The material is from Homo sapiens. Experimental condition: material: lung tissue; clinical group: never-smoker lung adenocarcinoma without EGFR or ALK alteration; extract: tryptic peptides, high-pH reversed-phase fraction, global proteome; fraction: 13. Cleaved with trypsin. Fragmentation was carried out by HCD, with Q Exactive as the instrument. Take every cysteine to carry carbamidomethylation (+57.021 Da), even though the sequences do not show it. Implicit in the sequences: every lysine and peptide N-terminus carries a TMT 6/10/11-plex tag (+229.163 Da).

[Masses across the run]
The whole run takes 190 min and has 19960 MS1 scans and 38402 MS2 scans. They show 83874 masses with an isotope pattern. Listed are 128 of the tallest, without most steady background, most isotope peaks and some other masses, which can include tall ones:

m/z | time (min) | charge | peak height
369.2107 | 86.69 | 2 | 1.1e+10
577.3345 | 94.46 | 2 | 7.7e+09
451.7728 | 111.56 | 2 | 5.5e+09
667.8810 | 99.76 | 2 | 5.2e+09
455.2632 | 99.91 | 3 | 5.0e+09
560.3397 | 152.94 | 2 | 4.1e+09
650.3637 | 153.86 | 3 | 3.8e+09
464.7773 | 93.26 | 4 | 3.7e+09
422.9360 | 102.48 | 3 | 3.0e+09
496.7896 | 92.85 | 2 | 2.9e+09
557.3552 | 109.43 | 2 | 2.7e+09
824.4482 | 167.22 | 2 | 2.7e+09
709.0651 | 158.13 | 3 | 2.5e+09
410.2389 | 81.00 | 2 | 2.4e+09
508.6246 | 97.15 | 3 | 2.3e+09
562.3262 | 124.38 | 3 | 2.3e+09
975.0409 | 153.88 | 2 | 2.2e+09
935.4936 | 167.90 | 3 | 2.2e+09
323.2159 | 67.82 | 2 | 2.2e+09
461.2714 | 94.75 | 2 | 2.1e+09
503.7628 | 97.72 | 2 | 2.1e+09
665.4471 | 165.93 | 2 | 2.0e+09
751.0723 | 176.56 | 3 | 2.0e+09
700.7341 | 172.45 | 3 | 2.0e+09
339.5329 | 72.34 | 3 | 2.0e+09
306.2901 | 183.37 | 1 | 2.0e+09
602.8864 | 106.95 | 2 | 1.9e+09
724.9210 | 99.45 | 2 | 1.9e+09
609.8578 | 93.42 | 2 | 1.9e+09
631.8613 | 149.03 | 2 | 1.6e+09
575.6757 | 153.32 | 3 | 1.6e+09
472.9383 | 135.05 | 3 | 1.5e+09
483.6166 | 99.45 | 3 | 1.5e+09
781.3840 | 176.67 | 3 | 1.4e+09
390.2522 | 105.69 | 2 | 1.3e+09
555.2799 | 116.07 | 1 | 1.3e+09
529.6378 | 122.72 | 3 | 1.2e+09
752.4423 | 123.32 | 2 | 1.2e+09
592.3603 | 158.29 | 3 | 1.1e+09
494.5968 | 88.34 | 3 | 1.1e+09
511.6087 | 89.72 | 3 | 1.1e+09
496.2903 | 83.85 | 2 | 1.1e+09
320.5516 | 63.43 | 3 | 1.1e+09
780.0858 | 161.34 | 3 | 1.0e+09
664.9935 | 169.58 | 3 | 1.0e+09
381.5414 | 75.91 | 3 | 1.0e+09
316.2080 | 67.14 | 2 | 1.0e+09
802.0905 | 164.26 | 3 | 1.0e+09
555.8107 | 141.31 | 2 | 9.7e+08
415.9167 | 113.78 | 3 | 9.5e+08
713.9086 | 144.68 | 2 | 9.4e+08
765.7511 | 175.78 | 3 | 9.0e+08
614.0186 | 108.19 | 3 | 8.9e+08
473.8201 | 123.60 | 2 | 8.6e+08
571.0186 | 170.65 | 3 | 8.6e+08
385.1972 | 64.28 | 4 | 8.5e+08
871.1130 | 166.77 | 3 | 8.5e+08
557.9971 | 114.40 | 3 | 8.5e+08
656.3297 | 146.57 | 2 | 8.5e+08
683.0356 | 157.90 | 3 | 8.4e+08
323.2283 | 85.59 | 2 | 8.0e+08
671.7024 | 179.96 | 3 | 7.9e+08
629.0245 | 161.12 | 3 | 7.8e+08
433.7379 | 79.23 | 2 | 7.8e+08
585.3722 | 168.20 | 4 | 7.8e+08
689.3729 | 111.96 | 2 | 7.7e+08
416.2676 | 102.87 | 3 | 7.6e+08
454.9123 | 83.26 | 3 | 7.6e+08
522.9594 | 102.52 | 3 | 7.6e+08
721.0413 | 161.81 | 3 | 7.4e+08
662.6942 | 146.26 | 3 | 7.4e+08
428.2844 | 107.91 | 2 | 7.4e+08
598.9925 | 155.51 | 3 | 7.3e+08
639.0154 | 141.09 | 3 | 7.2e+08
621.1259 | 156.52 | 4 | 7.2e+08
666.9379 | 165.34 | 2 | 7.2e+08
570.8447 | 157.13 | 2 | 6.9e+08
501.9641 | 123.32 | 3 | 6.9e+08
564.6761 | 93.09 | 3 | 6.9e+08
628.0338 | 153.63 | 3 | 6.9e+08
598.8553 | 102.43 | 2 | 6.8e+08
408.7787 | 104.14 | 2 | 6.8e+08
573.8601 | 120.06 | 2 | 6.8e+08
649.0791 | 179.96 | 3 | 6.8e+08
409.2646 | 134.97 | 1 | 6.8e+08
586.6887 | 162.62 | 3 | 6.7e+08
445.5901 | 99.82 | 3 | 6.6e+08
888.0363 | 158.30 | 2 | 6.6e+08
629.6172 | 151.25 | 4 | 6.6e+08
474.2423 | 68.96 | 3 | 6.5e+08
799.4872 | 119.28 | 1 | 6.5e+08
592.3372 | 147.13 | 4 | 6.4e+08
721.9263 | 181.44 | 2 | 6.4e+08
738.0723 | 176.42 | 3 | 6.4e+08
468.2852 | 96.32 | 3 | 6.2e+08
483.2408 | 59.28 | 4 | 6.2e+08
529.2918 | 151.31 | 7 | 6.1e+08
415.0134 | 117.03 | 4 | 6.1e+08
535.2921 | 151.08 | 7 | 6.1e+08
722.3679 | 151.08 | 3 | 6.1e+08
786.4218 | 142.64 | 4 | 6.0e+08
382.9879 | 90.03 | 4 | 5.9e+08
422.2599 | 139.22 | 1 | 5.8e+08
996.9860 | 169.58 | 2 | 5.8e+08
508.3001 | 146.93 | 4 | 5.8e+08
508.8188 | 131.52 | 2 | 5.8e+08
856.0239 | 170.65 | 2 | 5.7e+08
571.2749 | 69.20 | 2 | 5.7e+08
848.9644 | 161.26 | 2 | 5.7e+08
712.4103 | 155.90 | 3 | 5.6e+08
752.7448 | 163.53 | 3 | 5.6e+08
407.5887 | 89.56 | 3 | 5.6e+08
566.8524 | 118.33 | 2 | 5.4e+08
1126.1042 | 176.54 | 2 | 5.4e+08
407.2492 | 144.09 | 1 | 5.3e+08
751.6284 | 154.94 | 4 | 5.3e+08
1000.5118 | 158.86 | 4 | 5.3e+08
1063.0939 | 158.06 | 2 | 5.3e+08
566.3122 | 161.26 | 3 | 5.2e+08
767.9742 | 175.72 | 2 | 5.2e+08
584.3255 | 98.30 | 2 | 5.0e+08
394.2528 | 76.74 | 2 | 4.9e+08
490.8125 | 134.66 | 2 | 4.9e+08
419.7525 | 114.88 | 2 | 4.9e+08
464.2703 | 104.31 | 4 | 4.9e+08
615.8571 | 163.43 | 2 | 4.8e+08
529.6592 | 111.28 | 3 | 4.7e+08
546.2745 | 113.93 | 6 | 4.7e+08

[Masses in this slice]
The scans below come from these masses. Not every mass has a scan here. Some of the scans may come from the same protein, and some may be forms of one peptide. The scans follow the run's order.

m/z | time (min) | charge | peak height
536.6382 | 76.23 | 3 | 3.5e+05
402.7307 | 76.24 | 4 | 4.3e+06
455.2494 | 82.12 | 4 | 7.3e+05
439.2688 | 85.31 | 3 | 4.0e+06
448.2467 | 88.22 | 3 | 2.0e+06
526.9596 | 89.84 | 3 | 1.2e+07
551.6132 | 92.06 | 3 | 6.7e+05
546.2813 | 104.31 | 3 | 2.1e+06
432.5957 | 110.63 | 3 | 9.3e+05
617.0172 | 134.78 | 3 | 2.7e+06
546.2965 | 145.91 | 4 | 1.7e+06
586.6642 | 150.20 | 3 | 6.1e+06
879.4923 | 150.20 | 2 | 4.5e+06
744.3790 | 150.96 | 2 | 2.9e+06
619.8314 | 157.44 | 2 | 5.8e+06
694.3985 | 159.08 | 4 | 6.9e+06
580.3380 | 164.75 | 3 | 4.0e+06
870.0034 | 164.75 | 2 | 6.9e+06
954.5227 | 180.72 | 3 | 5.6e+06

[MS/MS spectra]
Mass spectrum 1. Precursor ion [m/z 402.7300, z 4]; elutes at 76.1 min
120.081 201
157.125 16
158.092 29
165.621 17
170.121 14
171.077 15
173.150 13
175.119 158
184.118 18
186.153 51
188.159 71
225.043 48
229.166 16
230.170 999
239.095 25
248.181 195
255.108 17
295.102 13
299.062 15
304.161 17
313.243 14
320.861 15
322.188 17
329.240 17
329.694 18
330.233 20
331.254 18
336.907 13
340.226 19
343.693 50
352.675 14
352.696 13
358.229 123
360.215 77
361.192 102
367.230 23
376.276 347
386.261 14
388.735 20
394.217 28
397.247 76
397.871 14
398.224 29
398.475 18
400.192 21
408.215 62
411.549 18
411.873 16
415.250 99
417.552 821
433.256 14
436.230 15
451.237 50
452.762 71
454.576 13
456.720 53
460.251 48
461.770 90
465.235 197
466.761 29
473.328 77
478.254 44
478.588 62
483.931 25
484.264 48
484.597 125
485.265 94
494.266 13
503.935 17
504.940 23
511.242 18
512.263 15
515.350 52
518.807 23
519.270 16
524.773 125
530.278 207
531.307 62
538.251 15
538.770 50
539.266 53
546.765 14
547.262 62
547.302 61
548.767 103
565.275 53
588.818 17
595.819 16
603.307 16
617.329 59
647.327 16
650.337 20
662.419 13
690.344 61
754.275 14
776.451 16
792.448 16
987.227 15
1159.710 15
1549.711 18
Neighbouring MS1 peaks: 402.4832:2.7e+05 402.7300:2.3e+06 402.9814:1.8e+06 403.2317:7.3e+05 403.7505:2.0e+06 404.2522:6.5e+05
Best candidate: QGDRENFRK, near certain
Assigned peaks:
230.170  intact tag
376.276  y1
530.278  b3
120.081  F immonium
465.235  b6++
358.229  b1
415.250  b2
461.770  y5++
360.215  y6+++
397.247  y4++
452.762  y5-H2O++
531.307  y6-NH3++
408.215  b5++
547.262  int(RENF)
617.329  y8-NH3++
539.266  b7++ M+1
456.720  b6-NH3++
515.350  y2-NH3
343.693  b4++
538.770  b7++
398.224  precursor-H2O++++
400.192  int(REN)
388.735  y4-NH3++
330.233  a1
340.226  y3++
411.549  b8+++
398.475  precursor-NH3++++
588.818  y7-NH3++
512.263  b3-H2O
662.419  y3-NH3

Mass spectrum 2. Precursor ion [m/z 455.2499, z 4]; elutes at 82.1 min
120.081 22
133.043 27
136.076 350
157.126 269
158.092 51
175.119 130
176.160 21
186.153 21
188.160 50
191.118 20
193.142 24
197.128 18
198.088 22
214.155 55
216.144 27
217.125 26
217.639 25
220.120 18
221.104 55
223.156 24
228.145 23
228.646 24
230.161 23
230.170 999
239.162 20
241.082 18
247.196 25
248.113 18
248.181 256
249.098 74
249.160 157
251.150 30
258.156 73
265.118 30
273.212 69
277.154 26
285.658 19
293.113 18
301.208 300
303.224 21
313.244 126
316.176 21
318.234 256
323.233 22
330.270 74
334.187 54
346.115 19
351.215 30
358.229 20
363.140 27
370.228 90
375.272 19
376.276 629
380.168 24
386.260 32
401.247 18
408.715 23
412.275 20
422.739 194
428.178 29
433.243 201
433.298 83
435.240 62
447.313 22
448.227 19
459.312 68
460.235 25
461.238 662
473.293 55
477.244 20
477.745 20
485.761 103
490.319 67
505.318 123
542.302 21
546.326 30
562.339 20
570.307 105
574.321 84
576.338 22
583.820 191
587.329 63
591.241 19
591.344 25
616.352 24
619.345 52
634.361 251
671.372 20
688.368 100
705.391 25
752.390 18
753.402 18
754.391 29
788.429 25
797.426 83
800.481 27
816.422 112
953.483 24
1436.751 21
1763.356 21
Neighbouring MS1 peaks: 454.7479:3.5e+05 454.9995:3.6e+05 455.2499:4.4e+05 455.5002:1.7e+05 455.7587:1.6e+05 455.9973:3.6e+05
Best candidate: ACINQHLM(ox)NNK as its M+1 isotope, very likely
Assigned peaks:
230.170  intact tag
461.238  b2
376.276  y1
301.208  b1
433.243  a2
816.422  b5
688.368  b4
574.321  b3
273.212  a1
490.319  y2
473.293  y2-NH3
546.326  a3
800.481  y5-CH4SO
133.043  C(cam) immonium
788.429  a5
380.168  int(NQH)
953.483  b6
477.745  b6++ M+1
477.244  b6++

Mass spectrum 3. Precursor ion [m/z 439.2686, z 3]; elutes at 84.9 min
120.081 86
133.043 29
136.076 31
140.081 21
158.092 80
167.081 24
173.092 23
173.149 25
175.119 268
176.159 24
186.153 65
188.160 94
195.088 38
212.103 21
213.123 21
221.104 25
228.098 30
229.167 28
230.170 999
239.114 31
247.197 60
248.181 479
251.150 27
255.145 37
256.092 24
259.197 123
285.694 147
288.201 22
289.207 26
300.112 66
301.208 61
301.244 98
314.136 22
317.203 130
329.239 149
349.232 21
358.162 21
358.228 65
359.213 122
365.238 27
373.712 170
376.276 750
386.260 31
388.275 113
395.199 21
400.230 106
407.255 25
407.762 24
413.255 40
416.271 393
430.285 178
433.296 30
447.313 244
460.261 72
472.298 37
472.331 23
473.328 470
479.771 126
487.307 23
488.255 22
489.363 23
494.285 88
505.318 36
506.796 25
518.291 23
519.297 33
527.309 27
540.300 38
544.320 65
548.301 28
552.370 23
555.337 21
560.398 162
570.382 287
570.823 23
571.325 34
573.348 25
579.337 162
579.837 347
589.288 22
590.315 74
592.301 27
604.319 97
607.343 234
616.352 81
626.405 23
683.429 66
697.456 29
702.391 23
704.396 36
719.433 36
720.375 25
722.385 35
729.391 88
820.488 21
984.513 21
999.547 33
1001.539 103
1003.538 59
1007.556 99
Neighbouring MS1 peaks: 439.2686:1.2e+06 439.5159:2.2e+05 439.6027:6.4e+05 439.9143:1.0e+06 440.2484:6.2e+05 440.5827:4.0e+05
Best candidate: VTCRPPK, near certain
Assigned peaks:
230.170  intact tag
376.276  y1
473.328  y2
570.382  y3
430.285  b2
373.712  b4++
329.239  b1
285.694  y3++
301.244  a1
494.285  y6++
729.391  b4-NH3
590.315  b3
133.043  C(cam) immonium
552.370  y3-H2O

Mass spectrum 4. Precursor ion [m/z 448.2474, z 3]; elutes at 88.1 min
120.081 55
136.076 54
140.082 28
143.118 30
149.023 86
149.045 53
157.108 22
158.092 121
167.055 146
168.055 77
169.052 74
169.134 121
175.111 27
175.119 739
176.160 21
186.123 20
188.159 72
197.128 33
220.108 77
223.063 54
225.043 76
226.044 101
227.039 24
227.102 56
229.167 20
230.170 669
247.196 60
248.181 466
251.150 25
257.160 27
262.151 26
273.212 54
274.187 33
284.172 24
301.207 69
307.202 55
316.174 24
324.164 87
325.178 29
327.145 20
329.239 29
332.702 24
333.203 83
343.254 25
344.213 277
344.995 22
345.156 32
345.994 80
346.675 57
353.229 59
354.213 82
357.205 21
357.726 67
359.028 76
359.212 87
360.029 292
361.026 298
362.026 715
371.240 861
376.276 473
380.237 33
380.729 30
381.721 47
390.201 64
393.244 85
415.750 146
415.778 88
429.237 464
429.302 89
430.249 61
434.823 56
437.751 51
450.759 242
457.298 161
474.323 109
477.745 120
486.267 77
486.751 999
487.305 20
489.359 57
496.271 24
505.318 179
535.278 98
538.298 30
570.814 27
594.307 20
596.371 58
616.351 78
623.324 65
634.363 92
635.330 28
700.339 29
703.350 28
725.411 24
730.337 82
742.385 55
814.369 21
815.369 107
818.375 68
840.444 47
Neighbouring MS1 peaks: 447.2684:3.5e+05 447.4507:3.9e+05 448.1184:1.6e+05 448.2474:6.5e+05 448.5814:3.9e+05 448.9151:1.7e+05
Best candidate: NIREDDPVR, near certain
Assigned peaks:
486.751  b6++
371.240  y3
175.119  y1
230.170  intact tag
429.237  b5++
344.213  b1
457.298  b2
158.092  y1-NH3
477.745  b6-H2O++
535.278  b7++
429.302  a2
354.213  y3-NH3
730.337  y6
486.267  y4
353.229  y3-H2O
596.371  b3-NH3
307.202  b3++
840.444  b5-NH3
274.187  y2
257.160  y2-NH3
725.411  b4-NH3
157.108  y1-H2O
186.123  y3++

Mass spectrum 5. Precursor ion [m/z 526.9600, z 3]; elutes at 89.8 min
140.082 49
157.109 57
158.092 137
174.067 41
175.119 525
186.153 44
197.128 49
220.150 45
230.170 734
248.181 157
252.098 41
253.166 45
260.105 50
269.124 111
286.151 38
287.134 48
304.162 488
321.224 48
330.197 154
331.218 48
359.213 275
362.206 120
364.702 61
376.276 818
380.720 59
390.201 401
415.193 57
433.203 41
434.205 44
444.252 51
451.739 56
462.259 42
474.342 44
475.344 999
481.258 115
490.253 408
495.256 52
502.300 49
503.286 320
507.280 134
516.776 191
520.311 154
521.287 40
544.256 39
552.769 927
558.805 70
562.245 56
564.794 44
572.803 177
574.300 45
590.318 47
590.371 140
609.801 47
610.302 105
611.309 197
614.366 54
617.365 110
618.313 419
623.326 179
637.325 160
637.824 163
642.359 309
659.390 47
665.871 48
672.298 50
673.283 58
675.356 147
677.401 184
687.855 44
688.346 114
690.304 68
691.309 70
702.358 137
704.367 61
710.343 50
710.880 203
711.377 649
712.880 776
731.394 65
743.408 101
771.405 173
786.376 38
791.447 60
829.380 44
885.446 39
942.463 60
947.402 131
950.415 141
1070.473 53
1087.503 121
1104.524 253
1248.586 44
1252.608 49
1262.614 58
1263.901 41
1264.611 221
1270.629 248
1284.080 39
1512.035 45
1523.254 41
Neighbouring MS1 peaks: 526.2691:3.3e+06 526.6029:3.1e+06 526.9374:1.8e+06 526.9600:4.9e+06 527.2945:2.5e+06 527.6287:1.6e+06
Best candidate: CLRENSDVK, near certain
Assigned peaks:
475.344  y2
552.769  b7++
376.276  y1
230.170  intact tag
390.201  b1
503.286  b2
642.359  b3-NH3
1104.524  b7
677.401  y4
771.405  b4-NH3
330.197  b3++
590.371  y3
1087.503  b7-NH3
362.206  a1
791.447  y5
451.739  b5++
495.256  b6++
659.390  b3
521.287  precursor-NH3+++
544.256  b7-NH3++
885.446  b5-NH3
Apparently also in the isolation window: EMQLRQEEER/3 at m/z 526.27, with y1 175.119, y2 304.162, y3 433.203, b2 490.253, y4 562.245, b3 618.313, y5 690.304, b4 731.394

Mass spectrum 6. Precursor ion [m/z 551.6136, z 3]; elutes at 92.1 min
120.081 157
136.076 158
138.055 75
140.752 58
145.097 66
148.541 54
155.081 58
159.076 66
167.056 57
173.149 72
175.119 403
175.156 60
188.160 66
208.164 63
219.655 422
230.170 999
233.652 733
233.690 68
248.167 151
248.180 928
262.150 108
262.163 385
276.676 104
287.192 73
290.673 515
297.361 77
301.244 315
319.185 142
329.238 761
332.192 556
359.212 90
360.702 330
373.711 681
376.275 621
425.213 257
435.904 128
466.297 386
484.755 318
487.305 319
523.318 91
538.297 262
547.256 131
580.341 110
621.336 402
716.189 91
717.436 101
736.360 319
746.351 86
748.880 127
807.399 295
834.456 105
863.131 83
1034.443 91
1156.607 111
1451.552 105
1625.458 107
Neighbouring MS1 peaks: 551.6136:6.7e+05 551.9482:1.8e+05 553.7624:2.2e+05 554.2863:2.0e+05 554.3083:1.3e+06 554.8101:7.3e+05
Best candidate: VHGGTTADM(ox)IYSR, near certain
Assigned peaks:
230.170  intact tag
329.238  b1
233.652  b2++
332.192  b5-H2O++
290.673  b4++
175.119  y1
621.336  y5-CH4SO
466.297  b2
262.163  b3++
736.360  y6-CH4SO
484.755  b8++
301.244  a1
807.399  y7-CH4SO
538.297  y4
425.213  y3
136.076  Y immonium
580.341  b4
262.150  y2
523.318  b3

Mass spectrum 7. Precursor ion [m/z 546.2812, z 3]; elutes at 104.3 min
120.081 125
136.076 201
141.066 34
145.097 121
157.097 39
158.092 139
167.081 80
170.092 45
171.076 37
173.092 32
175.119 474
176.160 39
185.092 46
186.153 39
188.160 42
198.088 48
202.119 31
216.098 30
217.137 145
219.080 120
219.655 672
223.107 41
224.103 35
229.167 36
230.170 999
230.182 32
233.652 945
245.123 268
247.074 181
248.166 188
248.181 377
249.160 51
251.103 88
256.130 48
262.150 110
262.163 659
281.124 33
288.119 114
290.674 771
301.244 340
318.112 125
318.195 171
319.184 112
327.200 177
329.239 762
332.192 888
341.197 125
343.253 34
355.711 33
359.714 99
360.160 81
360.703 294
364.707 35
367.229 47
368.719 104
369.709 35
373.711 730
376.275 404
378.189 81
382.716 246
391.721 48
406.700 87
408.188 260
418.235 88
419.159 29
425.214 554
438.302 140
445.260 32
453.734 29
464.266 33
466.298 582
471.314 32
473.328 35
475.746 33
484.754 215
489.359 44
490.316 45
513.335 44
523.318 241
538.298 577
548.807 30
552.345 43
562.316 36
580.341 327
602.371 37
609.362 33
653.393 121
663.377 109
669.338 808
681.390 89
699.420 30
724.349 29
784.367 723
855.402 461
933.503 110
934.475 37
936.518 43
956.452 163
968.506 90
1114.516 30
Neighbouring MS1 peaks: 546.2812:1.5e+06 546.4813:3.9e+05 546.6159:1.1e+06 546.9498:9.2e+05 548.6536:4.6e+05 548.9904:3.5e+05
Compared with scan 6, this peptide measures about 16.00 Da lighter. Recurring here: scan 6's b3++, b4, b4++, b8++, y1, y2, y3 and y4.
Best candidate: VHGGTTADMIYSR, near certain
Assigned peaks:
230.170  intact tag
233.652  b2++
332.192  b5-H2O++
669.338  y5
290.674  b4++
329.239  b1
784.367  y6
262.163  b3++
466.298  b2
538.298  y4
425.214  y3
175.119  y1
855.402  y7
301.244  a1
580.341  b4
245.123  y2-NH3
408.188  y3-NH3
382.716  b6-H2O++
523.318  b3
484.754  b8++
136.076  Y immonium
247.074  int(DM)
956.452  y8
438.302  a2
158.092  y1-NH3
341.197  b5++
318.112  int(ADM)
653.393  a5
145.097  int(TA-CO)
219.080  int(DM-CO)
288.119  int(TAD)
262.150  y2
663.377  b5-H2O
968.506  b8
681.390  b5
251.103  int(YS)
418.235  b7-H2O++
360.160  int(DMI)
198.088  int(GGT-H2O)
391.721  b6++
552.345  a4
223.107  int(YS-CO)
475.746  b8-H2O++
173.092  int(TA)
1114.516  y10
216.098  int(GGT)
419.159  int(TADM)

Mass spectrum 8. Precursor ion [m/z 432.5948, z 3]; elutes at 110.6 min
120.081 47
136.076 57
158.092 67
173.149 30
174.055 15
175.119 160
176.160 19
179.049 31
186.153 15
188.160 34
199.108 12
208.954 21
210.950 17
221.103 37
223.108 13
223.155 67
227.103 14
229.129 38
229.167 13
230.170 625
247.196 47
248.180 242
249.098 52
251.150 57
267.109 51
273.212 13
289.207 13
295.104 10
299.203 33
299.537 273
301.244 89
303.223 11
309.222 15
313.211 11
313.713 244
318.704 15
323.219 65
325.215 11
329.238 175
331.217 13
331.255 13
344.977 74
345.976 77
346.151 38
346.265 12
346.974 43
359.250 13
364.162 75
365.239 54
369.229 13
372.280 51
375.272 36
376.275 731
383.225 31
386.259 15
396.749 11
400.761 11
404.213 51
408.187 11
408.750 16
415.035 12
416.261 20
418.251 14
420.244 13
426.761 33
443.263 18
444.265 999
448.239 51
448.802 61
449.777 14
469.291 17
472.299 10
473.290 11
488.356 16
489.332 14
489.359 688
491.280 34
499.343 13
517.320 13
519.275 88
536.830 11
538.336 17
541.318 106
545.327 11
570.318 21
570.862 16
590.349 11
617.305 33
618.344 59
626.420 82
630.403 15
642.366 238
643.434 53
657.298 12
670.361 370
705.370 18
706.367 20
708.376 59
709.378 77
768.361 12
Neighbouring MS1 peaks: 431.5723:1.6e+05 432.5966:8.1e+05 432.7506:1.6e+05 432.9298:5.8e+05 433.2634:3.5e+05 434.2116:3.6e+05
Best candidate: VDPEHLK, near certain
Assigned peaks:
444.265  b2
376.275  y1
489.359  y2
230.170  intact tag
670.361  b4
313.713  y3++
642.366  a4
329.238  b1
541.318  b3
301.244  a1
626.420  y3
364.162  int(PEH)
223.155  int(HL-CO)
251.150  int(HL)
249.098  int(EH-H2O)
404.213  b5++
267.109  int(EH)
346.151  int(PEH-H2O)
426.761  y5++
418.251  y5-NH3++
227.103  int(PE)
359.250  y1-NH3
369.229  y4-H2O++
199.108  int(PE-CO)

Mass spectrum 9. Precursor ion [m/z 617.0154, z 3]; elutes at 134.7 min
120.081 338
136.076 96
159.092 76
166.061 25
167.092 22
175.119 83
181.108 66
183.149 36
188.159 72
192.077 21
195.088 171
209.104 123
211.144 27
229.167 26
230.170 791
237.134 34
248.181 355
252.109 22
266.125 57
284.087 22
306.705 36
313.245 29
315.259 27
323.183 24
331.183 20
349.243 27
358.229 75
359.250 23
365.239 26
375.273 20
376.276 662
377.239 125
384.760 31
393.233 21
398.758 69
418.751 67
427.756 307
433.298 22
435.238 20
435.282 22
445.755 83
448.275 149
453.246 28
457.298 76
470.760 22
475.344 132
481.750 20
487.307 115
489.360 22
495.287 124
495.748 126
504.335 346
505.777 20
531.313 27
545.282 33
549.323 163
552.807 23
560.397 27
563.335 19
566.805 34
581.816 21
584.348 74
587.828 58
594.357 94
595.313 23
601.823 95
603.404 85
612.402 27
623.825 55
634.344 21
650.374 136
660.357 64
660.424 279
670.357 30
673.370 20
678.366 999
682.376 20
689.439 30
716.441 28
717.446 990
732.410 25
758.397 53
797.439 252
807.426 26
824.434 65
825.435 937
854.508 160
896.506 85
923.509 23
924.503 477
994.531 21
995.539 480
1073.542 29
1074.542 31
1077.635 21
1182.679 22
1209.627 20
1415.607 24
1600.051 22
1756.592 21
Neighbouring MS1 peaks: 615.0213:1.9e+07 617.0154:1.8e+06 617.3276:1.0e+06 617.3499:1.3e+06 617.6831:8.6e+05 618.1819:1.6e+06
Best candidate: FATEFVAHGGVQK, near certain
Assigned peaks:
678.366  b4
717.446  y5
825.435  b5
230.170  intact tag
376.276  y1
995.539  b7
924.503  b6
504.335  y2
120.081  F immonium
427.756  y6++
660.424  y4
797.439  a5
195.088  int(HG)
549.323  b3
854.508  y6
448.275  b2
650.374  a4
377.239  b1
209.104  int(AH)
487.307  y2-NH3
896.506  a6
603.404  y3
181.108  int(AH-CO)
660.357  b4-H2O
266.125  int(AHG)
623.825  b10++
566.805  b8++
531.313  b3-H2O
349.243  a1
807.426  b5-H2O
359.250  y1-NH3
595.313  b9++
252.109  int(HGG)
167.092  int(HG-CO)

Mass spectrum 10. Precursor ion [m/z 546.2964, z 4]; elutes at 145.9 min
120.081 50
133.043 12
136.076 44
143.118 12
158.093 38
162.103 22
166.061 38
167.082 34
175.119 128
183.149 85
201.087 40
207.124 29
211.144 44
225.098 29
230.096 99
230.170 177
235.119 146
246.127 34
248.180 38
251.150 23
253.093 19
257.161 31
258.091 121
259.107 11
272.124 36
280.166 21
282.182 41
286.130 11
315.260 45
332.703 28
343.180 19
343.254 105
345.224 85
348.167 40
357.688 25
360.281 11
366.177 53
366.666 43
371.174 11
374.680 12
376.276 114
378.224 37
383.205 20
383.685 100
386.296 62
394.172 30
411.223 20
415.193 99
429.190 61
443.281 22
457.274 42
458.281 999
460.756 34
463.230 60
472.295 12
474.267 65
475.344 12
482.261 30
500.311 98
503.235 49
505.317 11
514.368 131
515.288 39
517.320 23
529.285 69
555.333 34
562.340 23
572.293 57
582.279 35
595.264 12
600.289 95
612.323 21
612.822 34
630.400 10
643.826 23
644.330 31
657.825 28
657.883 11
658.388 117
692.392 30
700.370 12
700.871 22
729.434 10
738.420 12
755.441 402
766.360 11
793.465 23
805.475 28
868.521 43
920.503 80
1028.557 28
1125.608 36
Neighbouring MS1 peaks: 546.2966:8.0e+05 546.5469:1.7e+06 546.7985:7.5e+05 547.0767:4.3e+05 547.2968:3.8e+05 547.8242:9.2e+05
Best candidate: LDPHLDHPCLPLAEAVR, near certain
Assigned peaks:
458.281  b2
755.441  y7
230.170  intact tag
235.119  int(PH)
175.119  y1
258.091  int(PC)
658.388  y6
343.254  b1
230.096  int(PC-CO)
600.289  int(PHLDH)
345.224  y3
183.149  int(LP-CO)
920.503  b6
529.285  b7++
474.267  y4
463.230  int(DPHL)
366.177  int(HLD)
503.235  int(HLDH)
315.260  a1
211.144  int(LP)
868.521  y8
282.182  int(PLA)
201.087  int(AE)
158.093  y1-NH3
378.224  y7++
272.124  int(AEA)
1125.608  y10
555.333  b3
460.756  b6++
257.161  y2-NH3
692.392  b4
482.261  int(PLAEA)
225.098  int(DH-CO)
207.124  int(PH-CO)
1028.557  y9
805.475  b5
657.825  b9++
251.150  int(HL)
411.223  int(PLAE)
253.093  int(DH)
738.420  y7-NH3
133.043  C(cam) immonium
371.174  int(PCL)

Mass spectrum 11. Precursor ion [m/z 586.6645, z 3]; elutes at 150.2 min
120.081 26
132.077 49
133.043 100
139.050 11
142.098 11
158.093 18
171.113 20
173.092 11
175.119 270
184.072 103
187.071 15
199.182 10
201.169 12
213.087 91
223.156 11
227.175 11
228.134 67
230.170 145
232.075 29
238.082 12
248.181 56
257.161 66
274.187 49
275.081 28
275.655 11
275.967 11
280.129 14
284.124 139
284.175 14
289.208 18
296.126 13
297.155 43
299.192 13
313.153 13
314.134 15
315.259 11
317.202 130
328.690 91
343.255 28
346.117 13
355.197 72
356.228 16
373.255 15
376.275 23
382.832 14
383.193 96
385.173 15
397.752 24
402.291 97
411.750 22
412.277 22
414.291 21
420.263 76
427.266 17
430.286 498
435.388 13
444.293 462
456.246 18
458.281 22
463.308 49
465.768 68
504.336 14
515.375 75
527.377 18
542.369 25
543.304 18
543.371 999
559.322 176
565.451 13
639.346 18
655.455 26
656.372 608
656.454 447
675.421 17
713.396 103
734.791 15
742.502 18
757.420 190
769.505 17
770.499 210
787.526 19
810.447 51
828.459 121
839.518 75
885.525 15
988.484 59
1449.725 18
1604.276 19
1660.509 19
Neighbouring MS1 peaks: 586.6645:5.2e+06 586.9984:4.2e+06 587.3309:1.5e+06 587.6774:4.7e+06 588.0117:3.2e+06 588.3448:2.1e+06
Best candidate: SILLNCATPDAVVR, near certain
Assigned peaks:
543.371  b3
656.372  y6
430.286  b2
444.293  y4
656.454  b4
175.119  y1
770.499  b5
757.420  y7
559.322  y5
230.170  intact tag
284.124  int(PDA)
317.202  b1
828.459  y8
133.043  C(cam) immonium
402.291  a2
383.193  int(PDAV)
328.690  y6++
213.087  int(PD)
515.375  a3
228.134  int(LN)
257.161  y2-NH3
988.484  y9
810.447  y8-H2O
274.187  y2
232.075  int(CA)
275.081  int(NC)
412.277  b2-H2O
171.113  int(AV)
742.502  a5
639.346  y6-NH3
158.093  y1-NH3
289.208  a1
427.266  y4-NH3
356.228  y3-NH3
385.173  int(ATPD)
187.071  int(DA)
314.134  int(TPD)
373.255  y3
296.126  int(TPD-H2O)
346.117  int(NCA)
227.175  int(IL)
173.092  int(AT)
199.182  int(IL-CO)

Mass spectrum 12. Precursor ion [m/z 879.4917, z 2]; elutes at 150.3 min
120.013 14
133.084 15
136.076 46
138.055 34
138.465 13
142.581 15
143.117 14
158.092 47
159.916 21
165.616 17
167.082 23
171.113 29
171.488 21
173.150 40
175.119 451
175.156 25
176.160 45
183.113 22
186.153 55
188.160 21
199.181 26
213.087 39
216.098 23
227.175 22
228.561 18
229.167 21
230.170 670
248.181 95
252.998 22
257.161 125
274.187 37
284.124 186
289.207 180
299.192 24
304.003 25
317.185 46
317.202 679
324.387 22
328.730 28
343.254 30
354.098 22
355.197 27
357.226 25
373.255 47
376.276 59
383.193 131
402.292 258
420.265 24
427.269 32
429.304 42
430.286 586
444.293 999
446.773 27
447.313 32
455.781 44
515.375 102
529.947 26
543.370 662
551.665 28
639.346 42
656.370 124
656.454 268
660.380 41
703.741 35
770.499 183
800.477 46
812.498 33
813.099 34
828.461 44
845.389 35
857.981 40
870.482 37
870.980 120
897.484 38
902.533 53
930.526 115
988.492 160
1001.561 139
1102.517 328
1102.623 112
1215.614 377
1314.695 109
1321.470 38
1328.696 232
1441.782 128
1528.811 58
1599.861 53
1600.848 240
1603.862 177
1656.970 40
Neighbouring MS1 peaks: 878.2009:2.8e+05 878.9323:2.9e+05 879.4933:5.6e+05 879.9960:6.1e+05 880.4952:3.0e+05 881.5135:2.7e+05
Same neutral mass as scan 11, in a different charge state and at about the same time. Recurring here: that scan's b5, y1, y2, y3, y4, y6, y8 and y9.
Best candidate: SILLNCATPDAVVR, near certain
Assigned peaks:
444.293  y4
317.202  b1
230.170  intact tag
543.370  b3
430.286  b2
175.119  y1
1215.614  y11
656.454  b4
402.292  a2
1328.696  y12
284.124  int(PDA)
770.499  b5
289.207  a1
988.492  y9
1001.561  b7
383.193  int(PDAV)
1441.782  y13
257.161  y2-NH3
656.370  y6
870.980  precursor-NH3++
930.526  b6
1102.623  b8
1314.695  b10
515.375  a3
902.533  a6
158.092  y1-NH3
373.255  y3
828.461  y8
639.346  y6-NH3
213.087  int(PD)
274.187  y2
870.482  precursor-H2O++
427.269  y4-NH3
171.113  int(AV)
199.181  int(IL-CO)
227.175  int(IL)
143.117  int(AV-CO)

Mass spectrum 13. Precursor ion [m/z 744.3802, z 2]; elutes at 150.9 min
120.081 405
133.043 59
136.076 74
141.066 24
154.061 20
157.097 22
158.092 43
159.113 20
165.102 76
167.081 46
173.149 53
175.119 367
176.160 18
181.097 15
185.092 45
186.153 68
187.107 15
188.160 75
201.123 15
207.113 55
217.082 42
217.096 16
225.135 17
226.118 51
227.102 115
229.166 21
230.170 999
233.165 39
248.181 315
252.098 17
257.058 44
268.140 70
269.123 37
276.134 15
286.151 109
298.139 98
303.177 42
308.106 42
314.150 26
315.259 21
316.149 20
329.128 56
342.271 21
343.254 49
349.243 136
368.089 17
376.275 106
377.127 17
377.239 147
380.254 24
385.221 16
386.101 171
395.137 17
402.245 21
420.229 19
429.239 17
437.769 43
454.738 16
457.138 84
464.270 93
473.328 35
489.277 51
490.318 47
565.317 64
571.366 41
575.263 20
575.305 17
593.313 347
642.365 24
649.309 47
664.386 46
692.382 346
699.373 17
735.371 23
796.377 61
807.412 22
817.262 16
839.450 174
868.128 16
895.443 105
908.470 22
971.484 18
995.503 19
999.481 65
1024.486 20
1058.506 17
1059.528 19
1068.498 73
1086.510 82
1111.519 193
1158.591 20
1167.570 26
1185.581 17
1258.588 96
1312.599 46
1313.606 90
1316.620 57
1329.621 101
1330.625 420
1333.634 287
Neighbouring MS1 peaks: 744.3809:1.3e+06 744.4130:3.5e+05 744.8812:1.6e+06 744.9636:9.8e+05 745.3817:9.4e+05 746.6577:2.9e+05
Best candidate: FSEVFCSVQR, near certain
Assigned peaks:
230.170  intact tag
120.081  F immonium
175.119  y1
593.313  b3
692.382  b4
1111.519  y9
839.450  b5
377.239  b1
349.243  a1
286.151  y2-NH3
895.443  y7
464.270  b2
1086.510  b7
1068.498  b7-H2O
999.481  b6
565.317  a3
796.377  y6
133.043  C(cam) immonium
489.277  y4
649.309  y5
664.386  a4
158.092  y1-NH3
303.177  y2
1167.570  b8-H2O
735.371  precursor-H2O++
402.245  y3
316.149  y5-H2O++
1024.486  y8
971.484  a6
377.127  int(FCS-H2O)
1185.581  b8
575.305  b3-H2O
395.137  int(FCS)
385.221  y3-NH3

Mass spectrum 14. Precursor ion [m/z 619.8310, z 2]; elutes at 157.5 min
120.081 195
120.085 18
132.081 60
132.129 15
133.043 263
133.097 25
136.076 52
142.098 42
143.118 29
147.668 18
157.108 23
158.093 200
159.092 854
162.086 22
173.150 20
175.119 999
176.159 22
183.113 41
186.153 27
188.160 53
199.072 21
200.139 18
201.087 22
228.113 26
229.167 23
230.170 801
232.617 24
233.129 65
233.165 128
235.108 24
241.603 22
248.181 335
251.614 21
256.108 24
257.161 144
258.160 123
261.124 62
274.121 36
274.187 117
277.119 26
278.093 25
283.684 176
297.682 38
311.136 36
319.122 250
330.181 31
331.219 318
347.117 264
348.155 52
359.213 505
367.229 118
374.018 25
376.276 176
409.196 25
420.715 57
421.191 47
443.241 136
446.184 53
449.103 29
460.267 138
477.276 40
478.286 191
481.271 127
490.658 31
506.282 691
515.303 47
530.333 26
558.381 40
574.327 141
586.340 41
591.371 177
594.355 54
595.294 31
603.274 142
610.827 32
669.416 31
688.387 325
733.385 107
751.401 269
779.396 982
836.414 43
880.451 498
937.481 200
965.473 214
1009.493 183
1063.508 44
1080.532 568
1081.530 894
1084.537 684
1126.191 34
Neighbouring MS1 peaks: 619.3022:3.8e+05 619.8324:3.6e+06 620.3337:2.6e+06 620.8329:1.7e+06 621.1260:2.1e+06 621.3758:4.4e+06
Best candidate: EFICWVR, very likely
Assigned peaks:
175.119  y1
779.396  b4
159.092  W immonium
230.170  intact tag
506.282  b2
359.213  b1
880.451  y6
331.219  a1
751.401  a4
347.117  int(CW)
133.043  C(cam) immonium
319.122  int(CW-CO)
965.473  b5
937.481  a5
158.093  y1-NH3
120.081  F immonium
478.286  a2
591.371  a3
257.161  y2-NH3
603.274  y4-NH3
460.267  y3
443.241  y3-NH3
274.187  y2
733.385  y5
446.184  int(CWV)
421.191  int(FIC)
274.121  int(IC)
610.827  precursor-H2O++
157.108  y1-H2O

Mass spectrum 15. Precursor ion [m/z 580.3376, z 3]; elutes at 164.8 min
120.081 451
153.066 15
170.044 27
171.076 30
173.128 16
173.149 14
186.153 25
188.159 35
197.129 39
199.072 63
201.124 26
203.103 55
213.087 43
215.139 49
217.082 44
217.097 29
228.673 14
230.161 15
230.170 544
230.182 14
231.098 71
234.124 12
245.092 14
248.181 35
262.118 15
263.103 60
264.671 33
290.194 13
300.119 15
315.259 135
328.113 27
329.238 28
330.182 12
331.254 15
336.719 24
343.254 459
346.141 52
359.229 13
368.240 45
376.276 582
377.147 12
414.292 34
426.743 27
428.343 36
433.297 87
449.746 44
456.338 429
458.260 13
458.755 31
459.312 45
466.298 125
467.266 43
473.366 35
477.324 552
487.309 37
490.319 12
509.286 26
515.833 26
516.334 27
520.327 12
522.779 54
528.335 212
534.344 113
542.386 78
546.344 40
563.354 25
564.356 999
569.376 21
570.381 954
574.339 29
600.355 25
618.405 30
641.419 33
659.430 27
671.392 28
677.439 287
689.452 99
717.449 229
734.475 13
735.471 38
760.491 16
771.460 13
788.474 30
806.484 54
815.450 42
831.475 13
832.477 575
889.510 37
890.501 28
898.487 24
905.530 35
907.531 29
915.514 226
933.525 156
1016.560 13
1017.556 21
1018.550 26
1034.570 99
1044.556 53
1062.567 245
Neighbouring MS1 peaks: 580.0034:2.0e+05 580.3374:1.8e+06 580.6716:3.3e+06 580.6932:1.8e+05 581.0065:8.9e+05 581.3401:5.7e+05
Best candidate: LLNFDTELSTK, near certain
Assigned peaks:
564.356  y3
570.381  b3
376.276  y1
832.477  b5
477.324  y2
230.170  intact tag
343.254  b1
120.081  F immonium
456.338  b2
677.439  y4
1062.567  b7
717.449  b4
915.514  b6-H2O
933.525  b6
315.259  a1
1034.570  a7
689.452  a4
542.386  a3
231.098  int(TE)
199.072  int(DT-H2O)
263.103  int(FD)
203.103  int(TE-CO)
806.484  y5
1044.556  b7-H2O
459.312  y2-H2O
217.082  int(DT)
213.087  int(TE-H2O)
815.450  b5-NH3
546.344  y3-H2O
428.343  a2
905.530  a6
788.474  y5-H2O
907.531  y6
574.339  precursor-H2O+++
890.501  y6-NH3
659.430  y4-H2O
201.124  int(LS)
173.128  int(LS-CO)
230.161  y2-H2O++
262.118  int(NF)
377.147  int(NFD)
234.124  int(NF-CO)

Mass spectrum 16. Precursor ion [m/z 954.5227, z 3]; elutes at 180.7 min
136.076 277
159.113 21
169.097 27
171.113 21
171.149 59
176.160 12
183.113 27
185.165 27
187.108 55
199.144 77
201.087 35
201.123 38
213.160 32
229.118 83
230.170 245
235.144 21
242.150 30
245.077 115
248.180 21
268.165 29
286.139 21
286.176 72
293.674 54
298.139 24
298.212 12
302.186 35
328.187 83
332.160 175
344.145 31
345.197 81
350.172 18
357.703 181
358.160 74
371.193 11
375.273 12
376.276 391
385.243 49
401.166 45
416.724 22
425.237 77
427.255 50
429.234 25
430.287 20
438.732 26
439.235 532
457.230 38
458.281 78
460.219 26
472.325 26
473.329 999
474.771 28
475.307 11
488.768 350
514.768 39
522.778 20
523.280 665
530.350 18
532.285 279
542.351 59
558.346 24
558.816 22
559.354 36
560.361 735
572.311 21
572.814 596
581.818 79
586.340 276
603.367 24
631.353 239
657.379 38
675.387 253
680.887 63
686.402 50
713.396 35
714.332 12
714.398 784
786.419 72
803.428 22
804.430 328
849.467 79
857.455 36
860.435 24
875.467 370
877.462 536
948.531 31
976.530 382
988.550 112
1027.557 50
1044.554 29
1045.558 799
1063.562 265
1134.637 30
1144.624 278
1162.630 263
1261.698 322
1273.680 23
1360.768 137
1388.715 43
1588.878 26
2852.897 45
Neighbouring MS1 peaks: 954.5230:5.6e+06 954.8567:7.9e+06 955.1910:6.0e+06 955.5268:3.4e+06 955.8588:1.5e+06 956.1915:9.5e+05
Best candidate: DLQQYVSVVVLDEVGLAEDSPK, near certain
Assigned peaks:
473.329  y2
714.398  b4
560.361  y3
877.462  b5
376.276  y1
976.530  b6
875.467  y6
804.430  y5
1261.698  b9
136.076  Y immonium
586.340  b3
1063.562  b7
1162.630  b8
675.387  y4
230.170  intact tag
332.160  int(YVS-H2O)
1360.768  b10
245.077  int(DE)
988.550  y7
229.118  int(LD)
328.187  int(VLD)
345.197  b1
849.467  a5
458.281  b2
199.144  int(VV)
358.160  int(LDE)
786.419  y5-H2O
286.176  int(VSV)
171.149  int(VV-CO)
542.351  y3-H2O
187.108  int(VS)
427.255  int(VVLD)
1027.557  y8-H2O
686.402  a4
385.243  int(VSVV)
401.166  int(DEVG)
1388.715  y11
457.230  int(VLDE)
201.123  int(LD-CO)
657.379  y4-H2O
857.455  y6-H2O
201.087  int(AE)
213.160  int(VL)
948.531  a6
344.145  int(DEV)
1134.637  a8
242.150  int(LQ)
268.165  int(VSV-H2O)
185.165  int(VL-CO)
169.097  int(VS-H2O)
1588.878  b12
429.234  y6-H2O++
558.346  a3
860.435  b5-NH3
1273.680  y10
159.113  int(VS-CO)
171.113  int(GL)
286.139  int(EVG)
430.287  a2
350.172  int(YVS)
298.212  int(VVV)
371.193  int(GLAE)

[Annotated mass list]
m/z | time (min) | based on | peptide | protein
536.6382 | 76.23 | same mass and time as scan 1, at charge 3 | QGDRENFRK | DCAF1
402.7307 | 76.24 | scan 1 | QGDRENFRK | DCAF1
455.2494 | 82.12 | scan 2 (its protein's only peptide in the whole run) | ACINQHLM(ox)NNK as its M+1 isotope | RNF123 (rests on one peptide)
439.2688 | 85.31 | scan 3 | VTCRPPK | RNF213
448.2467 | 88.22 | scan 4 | NIREDDPVR | IBTK
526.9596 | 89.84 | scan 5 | CLRENSDVK | RNF213
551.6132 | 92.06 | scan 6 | VHGGTTADM(ox)IYSR | RNF213
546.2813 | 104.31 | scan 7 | VHGGTTADMIYSR | RNF213
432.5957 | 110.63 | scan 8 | VDPEHLK | IBTK
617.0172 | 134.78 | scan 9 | FATEFVAHGGVQK | DCAF1
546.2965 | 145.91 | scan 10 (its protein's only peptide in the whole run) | LDPHLDHPCLPLAEAVR | TRIM56 (rests on one peptide)
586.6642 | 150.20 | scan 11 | SILLNCATPDAVVR | RNF213
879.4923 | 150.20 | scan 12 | SILLNCATPDAVVR | RNF213
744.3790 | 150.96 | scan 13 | FSEVFCSVQR | RNF213
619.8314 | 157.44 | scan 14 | EFICWVR | RNF213
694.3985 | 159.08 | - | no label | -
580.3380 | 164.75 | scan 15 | LLNFDTELSTK | RNF213
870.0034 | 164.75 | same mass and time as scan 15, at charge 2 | LLNFDTELSTK | RNF213
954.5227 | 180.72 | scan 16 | DLQQYVSVVVLDEVGLAEDSPK | RNF213

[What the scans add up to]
- Scans 1 and 9: 2 peptides of DDB1- and CUL4-associated factor 1 (DCAF1, Q9Y4B6). These scans cover residues 272-280 and 387-399 of its 1507 residues.
- Scans 3, 5, 6, 7, 11, 12, 13, 14, 15 and 16: 8 peptides of E3 ubiquitin-protein ligase RNF213 (RNF213, Q63HN8). These scans cover residues 1426-1432, 1609-1618, 2130-2136, 2451-2463, 2833-2854, 3256-3269, 3958-3966 and 4661-4671 of its 5207 residues.
- Scans 4 and 8: 2 peptides of Inhibitor of Bruton tyrosine kinase (IBTK, Q9P2D0). These scans cover residues 393-399 and 710-718 of its 1353 residues.